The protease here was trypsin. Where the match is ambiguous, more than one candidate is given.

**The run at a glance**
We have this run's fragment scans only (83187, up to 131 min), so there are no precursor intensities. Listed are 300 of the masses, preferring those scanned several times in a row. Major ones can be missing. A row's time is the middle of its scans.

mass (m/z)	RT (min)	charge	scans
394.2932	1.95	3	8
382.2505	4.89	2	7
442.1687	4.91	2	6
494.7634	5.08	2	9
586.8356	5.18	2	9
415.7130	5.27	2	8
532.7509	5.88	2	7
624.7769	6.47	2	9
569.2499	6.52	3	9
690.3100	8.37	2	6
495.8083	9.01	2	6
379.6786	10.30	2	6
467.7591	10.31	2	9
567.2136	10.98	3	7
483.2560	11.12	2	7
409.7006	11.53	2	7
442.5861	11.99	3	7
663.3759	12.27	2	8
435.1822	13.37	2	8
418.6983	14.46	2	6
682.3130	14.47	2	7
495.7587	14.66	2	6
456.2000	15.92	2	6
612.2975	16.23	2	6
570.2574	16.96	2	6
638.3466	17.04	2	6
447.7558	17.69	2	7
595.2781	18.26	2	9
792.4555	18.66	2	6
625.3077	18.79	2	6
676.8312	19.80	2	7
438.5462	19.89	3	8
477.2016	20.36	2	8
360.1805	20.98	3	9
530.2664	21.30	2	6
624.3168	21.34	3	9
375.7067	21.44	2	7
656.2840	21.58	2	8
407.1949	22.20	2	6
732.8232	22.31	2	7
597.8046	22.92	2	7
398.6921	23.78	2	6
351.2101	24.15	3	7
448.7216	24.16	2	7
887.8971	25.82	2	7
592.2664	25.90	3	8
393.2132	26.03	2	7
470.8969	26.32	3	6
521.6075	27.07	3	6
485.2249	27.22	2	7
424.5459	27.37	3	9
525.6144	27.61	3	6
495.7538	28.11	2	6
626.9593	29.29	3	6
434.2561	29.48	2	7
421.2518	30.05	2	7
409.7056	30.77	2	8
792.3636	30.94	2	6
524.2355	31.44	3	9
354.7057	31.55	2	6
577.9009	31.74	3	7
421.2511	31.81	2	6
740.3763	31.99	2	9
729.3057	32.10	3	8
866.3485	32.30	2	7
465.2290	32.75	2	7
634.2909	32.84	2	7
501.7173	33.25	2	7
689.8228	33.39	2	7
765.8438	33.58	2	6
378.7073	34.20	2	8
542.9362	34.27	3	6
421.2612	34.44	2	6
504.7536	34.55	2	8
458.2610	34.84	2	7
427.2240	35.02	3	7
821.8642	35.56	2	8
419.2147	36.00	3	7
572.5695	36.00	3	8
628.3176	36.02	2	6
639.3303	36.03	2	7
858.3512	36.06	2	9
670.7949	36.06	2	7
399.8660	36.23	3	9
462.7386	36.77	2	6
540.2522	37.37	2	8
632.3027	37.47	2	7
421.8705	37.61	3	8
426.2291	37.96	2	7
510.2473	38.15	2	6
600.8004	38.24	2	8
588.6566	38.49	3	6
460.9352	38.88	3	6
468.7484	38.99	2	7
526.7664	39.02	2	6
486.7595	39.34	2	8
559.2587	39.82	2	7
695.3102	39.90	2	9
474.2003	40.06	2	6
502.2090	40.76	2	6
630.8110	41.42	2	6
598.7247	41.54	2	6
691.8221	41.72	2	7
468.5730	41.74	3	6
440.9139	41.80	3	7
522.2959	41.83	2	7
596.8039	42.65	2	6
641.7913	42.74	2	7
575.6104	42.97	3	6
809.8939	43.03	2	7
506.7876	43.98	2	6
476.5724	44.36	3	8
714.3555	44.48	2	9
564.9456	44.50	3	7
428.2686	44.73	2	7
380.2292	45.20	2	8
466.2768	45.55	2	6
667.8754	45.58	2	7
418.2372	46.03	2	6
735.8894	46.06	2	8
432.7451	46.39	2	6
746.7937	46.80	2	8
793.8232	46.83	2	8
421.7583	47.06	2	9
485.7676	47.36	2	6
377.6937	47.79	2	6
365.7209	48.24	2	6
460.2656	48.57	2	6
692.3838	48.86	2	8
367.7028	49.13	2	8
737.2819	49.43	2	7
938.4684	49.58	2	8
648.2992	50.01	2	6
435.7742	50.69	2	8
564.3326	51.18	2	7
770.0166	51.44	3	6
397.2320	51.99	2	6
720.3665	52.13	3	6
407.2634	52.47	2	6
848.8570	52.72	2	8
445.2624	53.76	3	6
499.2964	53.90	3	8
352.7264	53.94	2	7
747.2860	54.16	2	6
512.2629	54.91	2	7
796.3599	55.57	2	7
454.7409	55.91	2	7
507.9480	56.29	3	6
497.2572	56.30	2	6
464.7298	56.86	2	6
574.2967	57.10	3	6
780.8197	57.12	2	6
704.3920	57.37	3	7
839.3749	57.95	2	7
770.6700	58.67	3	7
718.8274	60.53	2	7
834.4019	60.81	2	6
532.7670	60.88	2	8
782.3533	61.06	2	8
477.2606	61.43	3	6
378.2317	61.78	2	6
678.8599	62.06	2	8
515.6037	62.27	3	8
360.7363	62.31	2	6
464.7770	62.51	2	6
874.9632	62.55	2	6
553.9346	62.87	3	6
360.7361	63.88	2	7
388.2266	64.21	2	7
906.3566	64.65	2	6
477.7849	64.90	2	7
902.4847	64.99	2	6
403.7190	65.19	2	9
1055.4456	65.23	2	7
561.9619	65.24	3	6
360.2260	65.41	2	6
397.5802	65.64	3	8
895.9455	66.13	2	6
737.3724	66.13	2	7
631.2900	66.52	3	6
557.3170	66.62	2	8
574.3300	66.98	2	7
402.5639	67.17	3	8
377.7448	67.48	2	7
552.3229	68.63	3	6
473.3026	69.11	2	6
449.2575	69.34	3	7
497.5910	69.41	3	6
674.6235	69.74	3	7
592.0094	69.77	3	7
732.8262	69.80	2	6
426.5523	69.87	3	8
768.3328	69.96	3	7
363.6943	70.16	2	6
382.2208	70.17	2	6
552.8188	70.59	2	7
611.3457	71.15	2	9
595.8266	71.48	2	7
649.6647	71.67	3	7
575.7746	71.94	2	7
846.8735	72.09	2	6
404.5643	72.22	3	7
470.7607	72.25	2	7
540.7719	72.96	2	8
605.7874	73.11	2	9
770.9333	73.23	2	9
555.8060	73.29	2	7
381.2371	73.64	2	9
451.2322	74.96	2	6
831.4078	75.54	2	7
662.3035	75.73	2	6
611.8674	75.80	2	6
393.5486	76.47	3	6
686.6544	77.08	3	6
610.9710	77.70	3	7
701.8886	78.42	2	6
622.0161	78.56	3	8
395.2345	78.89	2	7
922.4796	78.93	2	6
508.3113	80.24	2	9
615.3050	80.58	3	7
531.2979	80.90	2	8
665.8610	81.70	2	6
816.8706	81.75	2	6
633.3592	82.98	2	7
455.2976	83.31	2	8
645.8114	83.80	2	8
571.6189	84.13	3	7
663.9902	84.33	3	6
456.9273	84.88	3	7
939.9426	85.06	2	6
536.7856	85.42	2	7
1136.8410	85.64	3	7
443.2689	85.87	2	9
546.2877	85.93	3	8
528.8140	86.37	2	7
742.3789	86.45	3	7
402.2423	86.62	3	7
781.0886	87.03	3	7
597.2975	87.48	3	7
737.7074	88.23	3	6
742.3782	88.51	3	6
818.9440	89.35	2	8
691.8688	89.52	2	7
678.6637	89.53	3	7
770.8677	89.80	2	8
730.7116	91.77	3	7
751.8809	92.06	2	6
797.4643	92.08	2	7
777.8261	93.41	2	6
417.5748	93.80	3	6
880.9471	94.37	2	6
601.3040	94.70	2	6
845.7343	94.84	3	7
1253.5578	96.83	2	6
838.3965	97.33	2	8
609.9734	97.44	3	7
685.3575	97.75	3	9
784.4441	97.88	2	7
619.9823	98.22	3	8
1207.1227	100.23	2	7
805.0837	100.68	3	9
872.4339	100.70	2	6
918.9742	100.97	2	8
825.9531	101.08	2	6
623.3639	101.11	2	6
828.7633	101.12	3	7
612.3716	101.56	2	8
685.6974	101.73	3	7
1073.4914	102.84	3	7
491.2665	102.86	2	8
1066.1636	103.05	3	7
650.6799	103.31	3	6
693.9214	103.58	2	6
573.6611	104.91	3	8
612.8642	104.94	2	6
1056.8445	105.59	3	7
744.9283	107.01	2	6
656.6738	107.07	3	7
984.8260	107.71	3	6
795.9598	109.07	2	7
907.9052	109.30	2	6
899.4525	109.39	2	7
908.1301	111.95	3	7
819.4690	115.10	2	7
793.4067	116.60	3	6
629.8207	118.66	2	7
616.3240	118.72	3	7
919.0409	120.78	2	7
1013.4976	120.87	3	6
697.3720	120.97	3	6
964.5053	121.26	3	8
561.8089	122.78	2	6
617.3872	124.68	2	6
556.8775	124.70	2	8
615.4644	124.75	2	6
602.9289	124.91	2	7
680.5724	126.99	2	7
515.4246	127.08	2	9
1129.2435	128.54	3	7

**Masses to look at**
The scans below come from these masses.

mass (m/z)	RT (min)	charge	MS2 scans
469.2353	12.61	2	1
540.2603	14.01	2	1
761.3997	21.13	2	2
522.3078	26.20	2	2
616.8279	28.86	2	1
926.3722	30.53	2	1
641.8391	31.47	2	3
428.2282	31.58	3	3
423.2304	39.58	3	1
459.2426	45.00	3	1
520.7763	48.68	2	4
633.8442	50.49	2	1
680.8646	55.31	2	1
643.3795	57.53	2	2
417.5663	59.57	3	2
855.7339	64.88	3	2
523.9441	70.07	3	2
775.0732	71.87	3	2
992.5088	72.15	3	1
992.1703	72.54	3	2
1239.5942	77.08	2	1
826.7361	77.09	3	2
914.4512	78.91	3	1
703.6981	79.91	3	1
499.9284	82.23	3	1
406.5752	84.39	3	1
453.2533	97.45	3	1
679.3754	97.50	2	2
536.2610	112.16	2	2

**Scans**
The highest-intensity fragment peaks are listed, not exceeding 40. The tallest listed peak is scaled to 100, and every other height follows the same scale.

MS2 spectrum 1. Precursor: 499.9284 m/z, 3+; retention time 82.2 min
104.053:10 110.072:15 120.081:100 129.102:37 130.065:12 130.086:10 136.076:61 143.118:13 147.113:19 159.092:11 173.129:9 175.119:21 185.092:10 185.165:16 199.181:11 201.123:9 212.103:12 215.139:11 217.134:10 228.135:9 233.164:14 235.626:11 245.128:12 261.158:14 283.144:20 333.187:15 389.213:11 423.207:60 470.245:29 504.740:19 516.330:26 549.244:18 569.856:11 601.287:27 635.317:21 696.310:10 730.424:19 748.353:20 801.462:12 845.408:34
Matches:
  RLFVVDAFC(+57.02)GANK at M+1: 99%
Ion assignments: 120.081 = imm F, 129.102 = y1-18, 516.330 = b4, 730.424 = b6, 147.113 = y1, 549.244 = y5, 261.158 = y2, 801.462 = b7, 389.213 = y4, 696.310 = y6, 130.086 = y1-17

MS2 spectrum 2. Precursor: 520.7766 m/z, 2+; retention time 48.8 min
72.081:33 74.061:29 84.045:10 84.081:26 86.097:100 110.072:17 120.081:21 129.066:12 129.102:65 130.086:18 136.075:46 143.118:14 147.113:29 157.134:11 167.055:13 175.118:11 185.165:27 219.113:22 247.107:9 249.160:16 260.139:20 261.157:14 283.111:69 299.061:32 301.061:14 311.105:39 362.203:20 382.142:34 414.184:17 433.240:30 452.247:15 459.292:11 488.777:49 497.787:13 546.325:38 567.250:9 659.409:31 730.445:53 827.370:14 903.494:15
Matches:
  M(+15.99)YAIIATGGK: 99%
Ion assignments: 86.097 = imm L/I, 283.111 = a2, 129.102 = y1-18, 730.445 = y8, 488.777 = precursor-64^2, 136.075 = imm Y, 311.105 = b2, 546.325 = y6, 382.142 = b3, 659.409 = y7, 433.240 = y5, 74.061 = imm T, 147.113 = y1, 84.081 = imm K-17, 362.203 = y4, 130.086 = y1-17, 261.157 = y3, 247.107 = b2-64

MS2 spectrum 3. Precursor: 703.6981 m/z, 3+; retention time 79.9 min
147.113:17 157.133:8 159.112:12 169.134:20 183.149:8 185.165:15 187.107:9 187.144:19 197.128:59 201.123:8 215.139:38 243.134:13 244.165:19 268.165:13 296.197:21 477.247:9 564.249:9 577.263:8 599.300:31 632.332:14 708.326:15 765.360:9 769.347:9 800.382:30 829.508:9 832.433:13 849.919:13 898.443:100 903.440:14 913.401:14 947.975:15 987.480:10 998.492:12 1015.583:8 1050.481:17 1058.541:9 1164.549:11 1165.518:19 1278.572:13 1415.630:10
Matches:
  ITVPVALHLDHGSYEGC(+57.02)LK: 99%
Ion assignments: 898.443 = y16^2, 197.128 = b2-18, 215.139 = b2, 599.300 = y16^3, 800.382 = y14^2, 296.197 = b3-18, 187.144 = a2, 147.113 = y1, 1050.481 = y9, 708.326 = y12^2, 947.975 = y17^2, 913.401 = y8, 268.165 = internal PVA, 849.919 = y15^2, 1278.572 = y11, 998.492 = y18^2, 1415.630 = y12, 769.347 = y6, 477.247 = y4, 201.123 = internal TV

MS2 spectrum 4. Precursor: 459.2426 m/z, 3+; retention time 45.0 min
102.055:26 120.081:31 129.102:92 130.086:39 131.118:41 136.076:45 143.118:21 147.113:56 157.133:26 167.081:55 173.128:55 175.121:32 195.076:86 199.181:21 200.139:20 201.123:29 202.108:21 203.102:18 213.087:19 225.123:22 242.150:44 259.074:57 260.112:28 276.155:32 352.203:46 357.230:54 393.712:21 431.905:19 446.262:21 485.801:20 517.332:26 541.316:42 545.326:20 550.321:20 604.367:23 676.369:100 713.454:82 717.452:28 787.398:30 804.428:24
Matches:
  EM(+15.99)EGSLPVKIEK: 99%
Ion assignments: 129.102 = y1-18, 713.454 = y6, 259.074 = b2-18, 147.113 = y1, 357.230 = y6^2, 541.316 = y10-18^2, 130.086 = y1-17, 276.155 = y2, 102.055 = a1, 517.332 = y4, 550.321 = y10^2, 485.801 = y9^2, 213.087 = b2-64

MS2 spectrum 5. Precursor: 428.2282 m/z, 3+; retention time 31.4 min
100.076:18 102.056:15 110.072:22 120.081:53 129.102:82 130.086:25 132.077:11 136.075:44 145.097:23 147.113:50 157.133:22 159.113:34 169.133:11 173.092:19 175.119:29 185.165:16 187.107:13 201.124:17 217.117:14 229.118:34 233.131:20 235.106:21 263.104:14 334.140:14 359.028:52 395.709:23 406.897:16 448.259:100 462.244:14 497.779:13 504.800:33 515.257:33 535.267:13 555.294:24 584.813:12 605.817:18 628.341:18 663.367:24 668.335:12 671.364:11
Matches:
  M(+15.99)LVSATEM(+15.99)LKK: 60%
Ion assignments: 129.102 = y1-18, 147.113 = y1, 130.086 = y1-17, 233.131 = a2, 406.897 = precursor-64^3, 102.056 = imm E, 462.244 = y8^2

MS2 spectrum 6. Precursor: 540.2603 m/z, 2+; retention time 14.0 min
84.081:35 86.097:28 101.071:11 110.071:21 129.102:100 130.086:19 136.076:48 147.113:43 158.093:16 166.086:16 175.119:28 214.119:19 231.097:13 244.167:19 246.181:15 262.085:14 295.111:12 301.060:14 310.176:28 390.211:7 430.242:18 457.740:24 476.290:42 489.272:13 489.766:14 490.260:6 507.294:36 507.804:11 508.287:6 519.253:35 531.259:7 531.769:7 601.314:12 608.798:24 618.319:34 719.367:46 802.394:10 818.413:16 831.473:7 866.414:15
Matches:
  VNM(+15.99)TVENTR: 99%
Ion assignments: 719.367 = y6, 519.253 = y4, 618.319 = y5, 175.119 = y1, 214.119 = b2, 158.093 = y1-17, 866.414 = y7, 390.211 = y3, 531.259 = precursor-18^2

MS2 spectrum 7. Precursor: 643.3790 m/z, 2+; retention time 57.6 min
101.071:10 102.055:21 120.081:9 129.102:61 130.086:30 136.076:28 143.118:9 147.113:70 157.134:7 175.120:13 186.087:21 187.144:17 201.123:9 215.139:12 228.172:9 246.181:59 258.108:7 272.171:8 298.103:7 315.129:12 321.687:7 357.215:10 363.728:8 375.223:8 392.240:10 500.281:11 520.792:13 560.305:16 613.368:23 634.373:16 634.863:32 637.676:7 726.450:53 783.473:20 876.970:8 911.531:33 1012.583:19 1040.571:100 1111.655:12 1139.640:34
Matches:
  RLTELLGQEVK: 99%
Ion assignments: 1040.571 = b9, 147.113 = y1, 129.102 = y1-18, 246.181 = y2, 726.450 = b6, 1139.640 = b10, 911.531 = b8, 634.863 = precursor-17^2, 130.086 = y1-17, 613.368 = b5, 102.055 = imm E, 186.087 = internal GQ, 783.473 = b7, 1012.583 = a9, 187.144 = internal LT-28, 634.373 = precursor-18^2, 560.305 = y5, 520.792 = b9^2, 315.129 = internal GQE, 215.139 = internal LT, 500.281 = b4, 392.240 = b7^2, 101.071 = imm Q, 357.215 = y3-18, 228.172 = y2-18, 375.223 = y3, 363.728 = b6^2, 258.108 = internal QE

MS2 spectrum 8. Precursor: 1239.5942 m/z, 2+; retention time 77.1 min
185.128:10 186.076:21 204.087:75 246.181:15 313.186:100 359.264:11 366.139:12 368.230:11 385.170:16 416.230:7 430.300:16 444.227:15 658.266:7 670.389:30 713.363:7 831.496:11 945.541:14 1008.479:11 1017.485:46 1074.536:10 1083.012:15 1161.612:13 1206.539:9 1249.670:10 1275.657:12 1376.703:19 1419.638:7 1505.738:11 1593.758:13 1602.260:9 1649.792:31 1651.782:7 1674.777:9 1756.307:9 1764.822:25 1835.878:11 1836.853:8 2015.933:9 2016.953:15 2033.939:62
Matches:
  IAQMPTADGSETNSENGGSSLAIVK at M+1: 99%
Ion assignments: 313.186 = b3, 2033.939 = y21, 1017.485 = y21^2, 1649.792 = y17, 1764.822 = y18, 1376.703 = y14, 385.170 = internal PTAD, 430.300 = y4, 444.227 = b4, 246.181 = y2, 1083.012 = y22^2, 2016.953 = y21-17, 945.541 = y10, 1161.612 = y12, 1275.657 = y13, 1505.738 = y15, 359.264 = y3, 1008.479 = y21-18^2, 1835.878 = y19, 831.496 = y9, 185.128 = b2, 2015.933 = y21-18, 416.230 = a4, 713.363 = b7

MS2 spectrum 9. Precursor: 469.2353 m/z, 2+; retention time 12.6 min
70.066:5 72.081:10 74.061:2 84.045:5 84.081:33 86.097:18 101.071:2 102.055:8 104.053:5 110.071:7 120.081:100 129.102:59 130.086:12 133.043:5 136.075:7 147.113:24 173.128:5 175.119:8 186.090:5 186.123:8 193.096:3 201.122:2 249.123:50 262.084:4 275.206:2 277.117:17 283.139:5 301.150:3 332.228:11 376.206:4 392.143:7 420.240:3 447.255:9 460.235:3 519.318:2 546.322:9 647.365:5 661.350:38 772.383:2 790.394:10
Matches:
  FEDVDGKK: 99%
Ion assignments: 120.081 = imm F, 129.102 = y1-18, 249.123 = a2, 661.350 = y6, 84.081 = imm K-17, 147.113 = y1, 277.117 = b2, 130.086 = y1-17, 332.228 = y3, 72.081 = imm V, 790.394 = y7, 546.322 = y5, 447.255 = y4, 102.055 = imm E, 186.123 = internal GK, 392.143 = b3, 84.045 = imm E-18, 301.150 = internal DGK, 275.206 = y2, 772.383 = y7-18

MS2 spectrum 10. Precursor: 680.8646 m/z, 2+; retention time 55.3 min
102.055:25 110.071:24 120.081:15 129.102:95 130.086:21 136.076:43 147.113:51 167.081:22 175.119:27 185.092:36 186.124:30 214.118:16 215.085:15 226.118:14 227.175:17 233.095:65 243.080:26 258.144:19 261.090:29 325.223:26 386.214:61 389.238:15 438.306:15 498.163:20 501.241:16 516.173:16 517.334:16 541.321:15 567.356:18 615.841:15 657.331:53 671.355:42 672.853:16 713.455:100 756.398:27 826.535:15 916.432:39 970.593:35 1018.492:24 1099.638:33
Matches:
  EMEGSLPVKIEK at M+1: 99%
Ion assignments: 713.455 = y6, 129.102 = y1-18, 233.095 = a2, 147.113 = y1, 671.355 = precursor-18^2, 970.593 = y9, 1099.638 = y10, 261.090 = b2, 325.223 = internal PVK, 243.080 = b2-18, 102.055 = a1, 130.086 = y1-17, 258.144 = y2-18, 517.334 = y4, 516.173 = b5-18, 541.321 = y10-18^2, 438.306 = internal LPVK, 826.535 = y7, 389.238 = y3, 615.841 = y11^2

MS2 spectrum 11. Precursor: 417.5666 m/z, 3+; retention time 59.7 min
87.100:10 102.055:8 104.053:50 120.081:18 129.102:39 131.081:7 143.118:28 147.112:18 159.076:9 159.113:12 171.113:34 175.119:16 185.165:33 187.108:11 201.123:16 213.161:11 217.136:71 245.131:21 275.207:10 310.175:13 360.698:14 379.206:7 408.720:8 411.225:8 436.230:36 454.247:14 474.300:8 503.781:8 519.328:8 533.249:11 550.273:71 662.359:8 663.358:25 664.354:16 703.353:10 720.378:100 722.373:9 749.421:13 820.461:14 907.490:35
Matches:
  MLVSATEMLKK: 99%
Ion assignments: 217.136 = a2, 104.053 = imm M, 129.102 = y1-18, 907.490 = y8, 245.131 = b2, 147.112 = y1, 454.247 = y8^2, 820.461 = y7, 749.421 = y6, 275.207 = y2, 102.055 = imm E, 503.781 = y9^2, 519.328 = y4

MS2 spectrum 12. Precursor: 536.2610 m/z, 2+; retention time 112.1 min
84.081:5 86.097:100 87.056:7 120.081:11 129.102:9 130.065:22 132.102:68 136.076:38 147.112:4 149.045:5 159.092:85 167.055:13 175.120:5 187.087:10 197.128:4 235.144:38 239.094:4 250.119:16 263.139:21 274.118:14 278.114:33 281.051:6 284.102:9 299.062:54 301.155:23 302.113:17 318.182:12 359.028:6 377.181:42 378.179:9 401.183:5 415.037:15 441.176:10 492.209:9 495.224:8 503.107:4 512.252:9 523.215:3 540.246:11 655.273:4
Matches: no peptide assigned

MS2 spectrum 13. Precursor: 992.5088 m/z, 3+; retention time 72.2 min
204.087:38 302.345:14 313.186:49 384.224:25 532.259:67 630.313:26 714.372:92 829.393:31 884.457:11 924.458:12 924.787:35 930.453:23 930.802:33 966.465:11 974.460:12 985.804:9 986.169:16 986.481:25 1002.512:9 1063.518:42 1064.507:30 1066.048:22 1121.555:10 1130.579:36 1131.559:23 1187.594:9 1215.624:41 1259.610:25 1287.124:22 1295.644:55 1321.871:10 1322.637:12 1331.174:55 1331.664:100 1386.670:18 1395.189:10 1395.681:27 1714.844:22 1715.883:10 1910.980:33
Matches:
  ALQAC(+57.02)GLEVTSIRDVTPVPHN(+0.98)GC(+57.02)RPPK at M+2: 60%
Ion assignments: 714.372 = b7, 532.259 = y9^2, 1295.644 = y23^2, 1331.174 = y24^2, 313.186 = b3, 1063.518 = y9, 1215.624 = y22^2, 1130.579 = b21^2, 1910.980 = b18, 829.393 = y7, 1395.681 = y25^2 M+1, 630.313 = y11^2, 384.224 = b4, 1259.610 = y11, 1287.124 = y23-17^2, 1066.048 = y19^2, 1386.670 = y25-17^2, 986.169 = precursor-17^3, 1322.637 = y24-17^2, 924.458 = b9-18, 966.465 = y8, 1395.189 = y25^2, 1121.555 = b21-18^2

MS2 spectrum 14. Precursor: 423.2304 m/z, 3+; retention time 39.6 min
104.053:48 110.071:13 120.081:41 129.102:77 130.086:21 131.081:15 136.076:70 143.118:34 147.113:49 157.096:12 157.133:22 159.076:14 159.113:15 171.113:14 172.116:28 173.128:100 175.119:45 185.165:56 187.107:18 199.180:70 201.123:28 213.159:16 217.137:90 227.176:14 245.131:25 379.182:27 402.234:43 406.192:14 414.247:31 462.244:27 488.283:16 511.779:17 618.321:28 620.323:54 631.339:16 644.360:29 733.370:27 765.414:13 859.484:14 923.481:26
Matches:
  MLVSATEM(+15.99)LKK at M+1: 70%
Ion assignments: 217.137 = a2, 129.102 = y1-18, 147.113 = y1, 104.053 = imm M, 462.244 = y8^2, 923.481 = y8, 245.131 = b2, 130.086 = y1-17, 511.779 = y9^2, 859.484 = y8-64, 765.414 = y6

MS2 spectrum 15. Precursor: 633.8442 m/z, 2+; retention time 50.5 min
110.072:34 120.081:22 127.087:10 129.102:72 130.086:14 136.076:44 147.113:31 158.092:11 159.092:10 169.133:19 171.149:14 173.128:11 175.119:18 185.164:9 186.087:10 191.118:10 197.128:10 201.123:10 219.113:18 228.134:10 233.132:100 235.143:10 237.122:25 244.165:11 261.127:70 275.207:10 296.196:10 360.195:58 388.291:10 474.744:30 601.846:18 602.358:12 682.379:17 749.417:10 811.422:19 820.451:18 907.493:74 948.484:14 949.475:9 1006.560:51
Compared with scan 11, the neutral mass is about 16.00 Da heavier. Recurring here: scan 11's y1, y2, y6 and y8. Moved by the same mass: scan 11's b2 to 261.127.
Matches:
  M(+15.99)LVSATEMLKK: 99%
Ion assignments: 233.132 = a2, 907.493 = y8, 129.102 = y1-18, 261.127 = b2, 360.195 = b3, 1006.560 = y9, 147.113 = y1, 601.846 = precursor-64^2, 130.086 = y1-17, 197.128 = b2-64, 388.291 = y3, 275.207 = y2, 296.196 = b3-64, 749.417 = y6

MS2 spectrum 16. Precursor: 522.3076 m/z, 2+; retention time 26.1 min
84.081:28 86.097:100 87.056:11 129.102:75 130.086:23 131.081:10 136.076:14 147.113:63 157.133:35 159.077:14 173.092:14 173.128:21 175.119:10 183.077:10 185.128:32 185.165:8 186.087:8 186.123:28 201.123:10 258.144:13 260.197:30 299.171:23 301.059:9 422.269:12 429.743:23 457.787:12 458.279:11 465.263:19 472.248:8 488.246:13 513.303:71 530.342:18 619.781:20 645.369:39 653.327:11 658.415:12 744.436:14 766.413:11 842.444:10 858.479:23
Matches:
  EAGKDAVILK: 50%
  EAGKDAVLLK: 50%
Ion assignments for the leading candidate: 86.097 = imm L/I, 129.102 = y1-18, 513.303 = precursor-18^2, 147.113 = y1, 260.197 = y2, 186.123 = internal GK, 84.081 = imm K-17, 130.086 = y1-17, 173.092 = a2, 457.787 = y9^2, 658.415 = y6, 422.269 = y8^2, 653.327 = b7-18, 766.413 = b8-18, 183.077 = b2-18

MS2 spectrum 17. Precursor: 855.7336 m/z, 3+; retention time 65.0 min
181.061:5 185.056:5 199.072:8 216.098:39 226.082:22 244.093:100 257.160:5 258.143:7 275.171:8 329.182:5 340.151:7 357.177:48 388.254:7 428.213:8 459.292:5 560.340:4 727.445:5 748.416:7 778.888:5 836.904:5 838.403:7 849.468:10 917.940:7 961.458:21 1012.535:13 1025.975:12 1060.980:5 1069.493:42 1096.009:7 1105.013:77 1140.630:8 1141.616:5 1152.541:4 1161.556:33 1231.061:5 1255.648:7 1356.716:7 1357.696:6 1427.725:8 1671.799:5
Matches:
  NEIASESYDEATDKYTSTTALQK: 99%
Ion assignments: 244.093 = b2, 1105.013 = y20^2, 357.177 = b3, 1069.493 = y19^2, 216.098 = a2, 1161.556 = y21^2, 226.082 = b2-18, 961.458 = y17^2, 1012.535 = y9, 1025.975 = y18^2, 849.468 = y8, 275.171 = y2, 428.213 = b4, 1427.725 = y13, 1140.630 = y10, 388.254 = y3, 1356.716 = y12, 748.416 = y7, 1096.009 = y20-18^2, 258.143 = y2-17, 917.940 = y16^2, 340.151 = b3-17, 1255.648 = y11, 459.292 = y4, 257.160 = y2-18, 1060.980 = y19-17^2, 329.182 = a3, 1671.799 = y15, 778.888 = y14^2, 1152.541 = y21-18^2, 560.340 = y5

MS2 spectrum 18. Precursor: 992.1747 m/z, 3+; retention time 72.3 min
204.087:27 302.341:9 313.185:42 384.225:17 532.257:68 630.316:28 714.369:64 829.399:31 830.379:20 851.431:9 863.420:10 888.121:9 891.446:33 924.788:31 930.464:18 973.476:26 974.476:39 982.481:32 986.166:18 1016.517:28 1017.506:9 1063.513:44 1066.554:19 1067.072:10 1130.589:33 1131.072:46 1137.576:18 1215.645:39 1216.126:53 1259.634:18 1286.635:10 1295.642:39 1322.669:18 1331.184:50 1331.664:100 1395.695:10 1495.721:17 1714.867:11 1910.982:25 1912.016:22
Matches:
  ALQAC(+57.02)GLEVTSIRDVTPVPHN(+0.98)GC(+57.02)RPPK at M+1: 65%
Ion assignments: 532.257 = y9^2, 714.369 = b7, 1331.184 = y24^2, 1063.513 = y9, 313.185 = b3, 1295.642 = y23^2, 1215.645 = y22^2, 1130.589 = b21^2, 829.399 = y7, 630.316 = y11^2, 1016.517 = y18^2, 1910.982 = b18, 986.166 = precursor-17^3, 930.464 = y25^3, 1322.669 = y24-17^2, 1259.634 = y11, 384.225 = b4, 1714.867 = b16, 1286.635 = y23-18^2

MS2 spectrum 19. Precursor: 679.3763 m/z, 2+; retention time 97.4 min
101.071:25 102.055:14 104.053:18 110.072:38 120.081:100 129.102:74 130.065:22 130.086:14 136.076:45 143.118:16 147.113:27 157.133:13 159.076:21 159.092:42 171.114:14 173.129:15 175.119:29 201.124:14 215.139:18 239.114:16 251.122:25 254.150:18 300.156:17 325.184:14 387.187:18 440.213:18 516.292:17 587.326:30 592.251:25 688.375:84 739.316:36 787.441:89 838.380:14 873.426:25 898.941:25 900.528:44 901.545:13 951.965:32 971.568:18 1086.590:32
Matches:
  ASIDALVTAINNR: 99%
Ion assignments: 787.441 = y7, 688.375 = y6, 900.528 = y8, 1086.590 = y10, 587.326 = y5, 175.119 = y1, 159.076 = b2, 440.213 = b5-18, 971.568 = y9, 254.150 = b3-18, 387.187 = b4, 300.156 = internal IDA, 516.292 = y4

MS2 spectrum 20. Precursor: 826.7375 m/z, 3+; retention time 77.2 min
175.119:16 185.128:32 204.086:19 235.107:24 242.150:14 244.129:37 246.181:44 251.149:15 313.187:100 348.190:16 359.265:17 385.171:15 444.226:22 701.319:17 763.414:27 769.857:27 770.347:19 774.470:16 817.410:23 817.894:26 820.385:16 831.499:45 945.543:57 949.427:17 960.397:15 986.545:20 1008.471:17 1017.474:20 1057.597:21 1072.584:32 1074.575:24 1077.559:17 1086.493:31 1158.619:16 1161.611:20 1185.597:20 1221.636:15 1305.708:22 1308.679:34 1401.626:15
Matches:
  IAQMPTADGSETNSENGGSSLAIVK at M+1: 90%
Ion assignments: 313.187 = b3, 945.543 = y10, 831.499 = y9, 246.181 = y2, 185.128 = b2, 1074.575 = y11, 444.226 = b4, 1161.611 = y12, 1017.474 = y21^2, 359.265 = y3, 1008.471 = y21-18^2, 774.470 = y8, 385.171 = internal PTAD

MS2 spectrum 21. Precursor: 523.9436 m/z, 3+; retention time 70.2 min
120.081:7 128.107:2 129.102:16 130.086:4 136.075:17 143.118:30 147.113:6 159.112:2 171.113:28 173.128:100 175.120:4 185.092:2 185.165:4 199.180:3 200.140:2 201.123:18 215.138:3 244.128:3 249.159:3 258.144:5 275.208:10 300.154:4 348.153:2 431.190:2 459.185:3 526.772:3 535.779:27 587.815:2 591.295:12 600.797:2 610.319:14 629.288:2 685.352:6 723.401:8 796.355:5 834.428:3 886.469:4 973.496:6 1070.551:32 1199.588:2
Matches:
  SLGLEPSYLGYDKK: 99%
Ion assignments: 173.128 = a2, 1070.551 = y9, 143.118 = internal LG-28, 171.113 = internal LG, 535.779 = y9^2, 201.123 = b2, 136.075 = imm Y, 129.102 = y1-18, 610.319 = y5, 591.295 = y10-18^2, 275.208 = y2, 723.401 = y6, 973.496 = y8, 147.113 = y1, 685.352 = y12^2, 258.144 = b3, 130.086 = y1-17, 300.154 = internal GLE, 886.469 = y7, 526.772 = y9-18^2, 244.128 = internal DK, 348.153 = internal PSY, 185.092 = internal PS, 1199.588 = y10

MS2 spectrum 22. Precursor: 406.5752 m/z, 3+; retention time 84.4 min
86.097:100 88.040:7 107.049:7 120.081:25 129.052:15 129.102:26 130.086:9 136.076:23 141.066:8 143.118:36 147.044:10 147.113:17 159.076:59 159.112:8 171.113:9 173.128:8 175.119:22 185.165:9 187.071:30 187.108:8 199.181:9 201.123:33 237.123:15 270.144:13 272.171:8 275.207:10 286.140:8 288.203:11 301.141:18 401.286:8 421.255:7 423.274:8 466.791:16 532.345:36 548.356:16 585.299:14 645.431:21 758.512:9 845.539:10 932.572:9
Matches: no confident match

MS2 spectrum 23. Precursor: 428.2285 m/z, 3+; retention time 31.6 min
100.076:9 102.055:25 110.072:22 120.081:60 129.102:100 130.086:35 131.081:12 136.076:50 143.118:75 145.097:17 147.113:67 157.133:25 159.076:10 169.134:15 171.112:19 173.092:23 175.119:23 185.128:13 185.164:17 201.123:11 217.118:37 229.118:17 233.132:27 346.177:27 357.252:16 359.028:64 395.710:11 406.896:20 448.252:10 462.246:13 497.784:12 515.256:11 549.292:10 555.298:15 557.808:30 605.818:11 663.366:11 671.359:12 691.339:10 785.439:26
Matches:
  M(+15.99)LVSATEM(+15.99)LKK: 60%
Ion assignments: 129.102 = y1-18, 147.113 = y1, 130.086 = y1-17, 233.132 = a2, 102.055 = imm E, 406.896 = precursor-64^3, 462.246 = y8^2

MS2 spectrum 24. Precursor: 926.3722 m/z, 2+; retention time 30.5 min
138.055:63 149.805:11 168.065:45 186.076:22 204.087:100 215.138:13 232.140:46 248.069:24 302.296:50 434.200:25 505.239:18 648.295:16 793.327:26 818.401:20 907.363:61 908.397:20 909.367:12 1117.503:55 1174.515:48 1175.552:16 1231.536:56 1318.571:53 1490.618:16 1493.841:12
Matches:
  SC(+57.02)NGDSGGPLNC(+57.02)QASDGR: 99%
Ion assignments: 907.363 = y8, 1231.536 = y12, 1117.503 = y10, 1318.571 = y13, 1174.515 = y11, 232.140 = y2, 793.327 = y7, 434.200 = y4, 248.069 = b2, 505.239 = y5, 1490.618 = y15

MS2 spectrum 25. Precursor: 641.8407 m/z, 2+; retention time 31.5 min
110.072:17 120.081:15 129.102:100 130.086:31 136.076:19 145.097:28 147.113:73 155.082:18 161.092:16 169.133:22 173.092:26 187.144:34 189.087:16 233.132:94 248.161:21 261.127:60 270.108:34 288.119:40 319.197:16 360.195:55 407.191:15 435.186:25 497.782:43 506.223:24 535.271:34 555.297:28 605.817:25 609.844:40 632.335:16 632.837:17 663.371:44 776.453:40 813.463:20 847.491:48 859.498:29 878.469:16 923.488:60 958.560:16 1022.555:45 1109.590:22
Relative to scan 15, the neutral mass is about 15.99 Da heavier. Shared peaks include scan 15's b2, b3 and y1. Moved by the same mass: scan 15's y8 to 923.488, y9 to 1022.555.
Matches:
  M(+15.99)LVSATEM(+15.99)LKK: 90%
Ion assignments: 129.102 = y1-18, 233.132 = a2, 147.113 = y1, 923.488 = y8, 261.127 = b2, 360.195 = b3, 1022.555 = y9, 609.844 = precursor-64^2, 130.086 = y1-17, 632.837 = precursor-18^2, 958.560 = y9-64

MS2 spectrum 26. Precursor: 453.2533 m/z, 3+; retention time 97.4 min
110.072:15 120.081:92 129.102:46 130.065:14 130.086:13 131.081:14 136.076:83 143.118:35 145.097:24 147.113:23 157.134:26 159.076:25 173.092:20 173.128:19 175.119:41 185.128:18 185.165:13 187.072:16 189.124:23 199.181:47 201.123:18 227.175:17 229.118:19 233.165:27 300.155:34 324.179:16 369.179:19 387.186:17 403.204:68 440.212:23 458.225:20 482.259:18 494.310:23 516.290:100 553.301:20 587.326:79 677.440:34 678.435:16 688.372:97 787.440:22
Same neutral mass as scan 19, in a different charge state and at about the same time. The peaks in common include scan 19's b2, b4, y1, y4, y5, y6 and y7.
Matches:
  ASIDALVTAINNR: 99%
Ion assignments: 516.290 = y4, 688.372 = y6, 587.326 = y5, 403.204 = y3, 175.119 = y1, 300.155 = internal IDA, 157.134 = internal AL-28, 159.076 = b2, 145.097 = internal TA-28, 440.212 = b5-18, 787.440 = y7, 173.092 = internal TA, 553.301 = b6-18, 458.225 = b5, 173.128 = internal SI-28, 369.179 = b4-18, 229.118 = internal ID, 201.123 = internal SI, 185.128 = internal AL, 387.186 = b4, 187.072 = internal DA, 131.081 = a2

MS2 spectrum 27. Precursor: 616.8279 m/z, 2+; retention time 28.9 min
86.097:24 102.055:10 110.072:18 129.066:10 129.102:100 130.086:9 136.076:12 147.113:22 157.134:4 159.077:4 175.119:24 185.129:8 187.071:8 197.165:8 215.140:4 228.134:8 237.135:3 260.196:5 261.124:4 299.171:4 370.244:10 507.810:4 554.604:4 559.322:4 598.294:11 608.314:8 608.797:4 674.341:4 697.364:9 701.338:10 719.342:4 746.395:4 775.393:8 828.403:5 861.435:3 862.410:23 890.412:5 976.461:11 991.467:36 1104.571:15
Matches:
  KITDTDAEIAR: 95%
Ion assignments: 991.467 = y9, 86.097 = imm L/I, 175.119 = y1, 1104.571 = y10, 102.055 = imm E, 775.393 = y7, 608.314 = precursor-17^2, 890.412 = y8, 559.322 = y5, 674.341 = b6

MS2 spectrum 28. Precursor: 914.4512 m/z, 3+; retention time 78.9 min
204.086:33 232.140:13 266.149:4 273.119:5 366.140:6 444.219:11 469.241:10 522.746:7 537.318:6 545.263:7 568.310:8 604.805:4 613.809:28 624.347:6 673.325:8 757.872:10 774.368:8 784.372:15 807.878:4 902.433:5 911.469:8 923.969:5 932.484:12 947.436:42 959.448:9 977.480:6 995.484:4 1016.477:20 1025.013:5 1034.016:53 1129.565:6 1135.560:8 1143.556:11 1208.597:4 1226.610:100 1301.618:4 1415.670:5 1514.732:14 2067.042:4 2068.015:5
Matches:
  GGHYQAGLYPVSANVPLGGQTGATPDGR at M+1: 99%
Ion assignments: 1226.610 = y13, 947.436 = b9, 613.809 = y13^2, 1016.477 = y11, 784.372 = b8, 1514.732 = b15, 232.140 = y2, 444.219 = y4, 1143.556 = b11, 469.241 = internal PVSAN, 757.872 = b15^2, 959.448 = y10, 673.325 = y7, 568.310 = internal PVSANV, 774.368 = y8, 522.746 = b10^2, 545.263 = y5, 1129.565 = y12, 1415.670 = b14, 273.119 = internal SAN, 902.433 = y9, 2068.015 = b21, 1208.597 = y13-18, 1301.618 = b13, 604.805 = y13-18^2

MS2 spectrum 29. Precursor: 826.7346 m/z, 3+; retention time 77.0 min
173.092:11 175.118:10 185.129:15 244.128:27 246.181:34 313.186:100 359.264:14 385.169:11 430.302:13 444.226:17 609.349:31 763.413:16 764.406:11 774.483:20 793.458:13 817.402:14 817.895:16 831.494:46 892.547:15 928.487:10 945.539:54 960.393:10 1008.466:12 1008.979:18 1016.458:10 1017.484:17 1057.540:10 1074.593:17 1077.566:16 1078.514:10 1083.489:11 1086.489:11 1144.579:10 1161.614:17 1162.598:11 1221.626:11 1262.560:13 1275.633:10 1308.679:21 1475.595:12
Matches:
  IAQMPTADGSETNSENGGSSLAIVK at M+1: 99%
Ion assignments: 313.186 = b3, 945.539 = y10, 831.494 = y9, 246.181 = y2, 774.483 = y8, 1008.979 = y21-17^2, 1074.593 = y11, 1017.484 = y21^2, 1161.614 = y12, 444.226 = b4, 185.129 = b2, 359.264 = y3, 430.302 = y4, 1008.466 = y21-18^2, 173.092 = internal TA, 385.169 = internal PTAD, 1083.489 = b11-18, 1057.540 = y11-17, 1275.633 = y13, 1144.579 = y12-17

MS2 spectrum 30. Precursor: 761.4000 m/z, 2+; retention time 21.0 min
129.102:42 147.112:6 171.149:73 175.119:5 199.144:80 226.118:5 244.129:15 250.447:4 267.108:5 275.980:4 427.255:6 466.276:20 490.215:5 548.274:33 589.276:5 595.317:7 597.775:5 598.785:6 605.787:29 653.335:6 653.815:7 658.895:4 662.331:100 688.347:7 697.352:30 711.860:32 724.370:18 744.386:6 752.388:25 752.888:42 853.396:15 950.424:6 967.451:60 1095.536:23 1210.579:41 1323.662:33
Matches:
  VVIDKNEEEYRK: 99%
Ion assignments: 662.331 = y10^2, 199.144 = b2, 171.149 = a2, 967.451 = y7, 752.888 = precursor-17^2, 129.102 = y1-18, 1210.579 = y9, 1323.662 = y10, 548.274 = y8^2, 711.860 = y11^2, 605.787 = y9^2, 752.388 = precursor-18^2, 1095.536 = y8, 466.276 = y3, 724.370 = y5, 853.396 = y6, 244.129 = internal DK, 653.815 = y10-17^2, 688.347 = b11^2, 595.317 = y4, 427.255 = b4, 147.112 = y1, 653.335 = y10-18^2, 950.424 = y7-17

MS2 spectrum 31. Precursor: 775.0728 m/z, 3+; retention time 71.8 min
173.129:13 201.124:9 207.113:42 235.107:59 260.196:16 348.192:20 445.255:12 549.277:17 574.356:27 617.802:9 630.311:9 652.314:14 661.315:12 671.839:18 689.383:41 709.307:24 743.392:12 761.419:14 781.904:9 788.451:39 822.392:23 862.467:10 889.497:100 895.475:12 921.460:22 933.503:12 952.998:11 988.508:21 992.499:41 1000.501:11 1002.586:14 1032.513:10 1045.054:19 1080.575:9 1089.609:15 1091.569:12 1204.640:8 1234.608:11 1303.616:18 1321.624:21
Matches:
  YALADKVTAGEDSITVDGKEIK: 99%
Ion assignments: 889.497 = y8, 235.107 = b2, 207.113 = a2, 689.383 = y6, 788.451 = y7, 574.356 = y5, 988.508 = y19^2, 1321.624 = b13, 348.192 = b3, 1045.054 = y20^2, 1303.616 = b13-18, 260.196 = y2, 1089.609 = y10, 652.314 = b13-18^2, 1002.586 = y9, 761.419 = b7, 173.129 = internal VT-28, 445.255 = y8^2, 661.315 = b13^2, 895.475 = y17^2, 933.503 = b9, 952.998 = y18^2, 862.467 = b8, 1032.513 = b20^2, 201.124 = internal VT, 781.904 = y15^2, 1080.575 = y21^2, 617.802 = b12^2, 1204.640 = y11

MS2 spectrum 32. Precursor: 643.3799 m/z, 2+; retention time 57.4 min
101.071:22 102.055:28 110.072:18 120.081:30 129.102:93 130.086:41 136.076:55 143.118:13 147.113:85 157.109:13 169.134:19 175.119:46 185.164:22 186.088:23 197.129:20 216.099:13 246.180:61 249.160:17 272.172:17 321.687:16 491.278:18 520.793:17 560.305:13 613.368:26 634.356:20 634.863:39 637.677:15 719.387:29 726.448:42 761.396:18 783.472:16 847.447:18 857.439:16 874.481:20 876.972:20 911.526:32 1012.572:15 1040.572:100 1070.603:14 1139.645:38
The same precursor as scan 7 and at about the same time. Recurring here: that scan's b7, b8, b9, b9^2, b10, y1, y2 and y5.
Matches:
  RLTELLGQEVK: 99%
Ion assignments: 1040.572 = b9, 129.102 = y1-18, 147.113 = y1, 246.180 = y2, 726.448 = b6, 130.086 = y1-17, 634.863 = precursor-17^2, 1139.645 = b10, 911.526 = b8, 102.055 = imm E, 613.368 = b5, 186.088 = internal GQ, 101.071 = imm Q, 520.793 = b9^2, 783.472 = b7, 1012.572 = a9, 560.305 = y5

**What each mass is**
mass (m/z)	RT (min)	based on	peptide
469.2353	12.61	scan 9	FEDVDGKK
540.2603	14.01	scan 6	VNM(+15.99)TVENTR
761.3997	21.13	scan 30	VVIDKNEEEYRK
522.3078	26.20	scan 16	EAGKDAVILK (I or L uncertain)
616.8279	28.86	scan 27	KITDTDAEIAR
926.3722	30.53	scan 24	SC(+57.02)NGDSGGPLNC(+57.02)QASDGR
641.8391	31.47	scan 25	M(+15.99)LVSATEM(+15.99)LKK
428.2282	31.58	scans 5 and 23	M(+15.99)LVSATEM(+15.99)LKK (uncertain)
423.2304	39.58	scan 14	MLVSATEM(+15.99)LKK at M+1 (uncertain)
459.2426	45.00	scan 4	EM(+15.99)EGSLPVKIEK
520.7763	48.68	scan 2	M(+15.99)YAIIATGGK
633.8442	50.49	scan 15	M(+15.99)LVSATEMLKK
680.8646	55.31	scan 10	EMEGSLPVKIEK at M+1
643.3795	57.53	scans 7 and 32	RLTELLGQEVK
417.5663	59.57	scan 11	MLVSATEMLKK
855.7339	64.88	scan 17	NEIASESYDEATDKYTSTTALQK
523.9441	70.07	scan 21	SLGLEPSYLGYDKK
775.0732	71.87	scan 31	YALADKVTAGEDSITVDGKEIK
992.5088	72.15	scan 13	ALQAC(+57.02)GLEVTSIRDVTPVPHN(+0.98)GC(+57.02)RPPK at M+2 (uncertain)
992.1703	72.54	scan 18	ALQAC(+57.02)GLEVTSIRDVTPVPHN(+0.98)GC(+57.02)RPPK at M+1 (uncertain)
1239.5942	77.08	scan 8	IAQMPTADGSETNSENGGSSLAIVK at M+1
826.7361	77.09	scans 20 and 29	IAQMPTADGSETNSENGGSSLAIVK at M+1
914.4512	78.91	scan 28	GGHYQAGLYPVSANVPLGGQTGATPDGR at M+1
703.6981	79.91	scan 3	ITVPVALHLDHGSYEGC(+57.02)LK
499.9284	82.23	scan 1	RLFVVDAFC(+57.02)GANK at M+1
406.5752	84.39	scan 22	not assigned
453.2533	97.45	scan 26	ASIDALVTAINNR
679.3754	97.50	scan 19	ASIDALVTAINNR
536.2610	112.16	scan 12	not assigned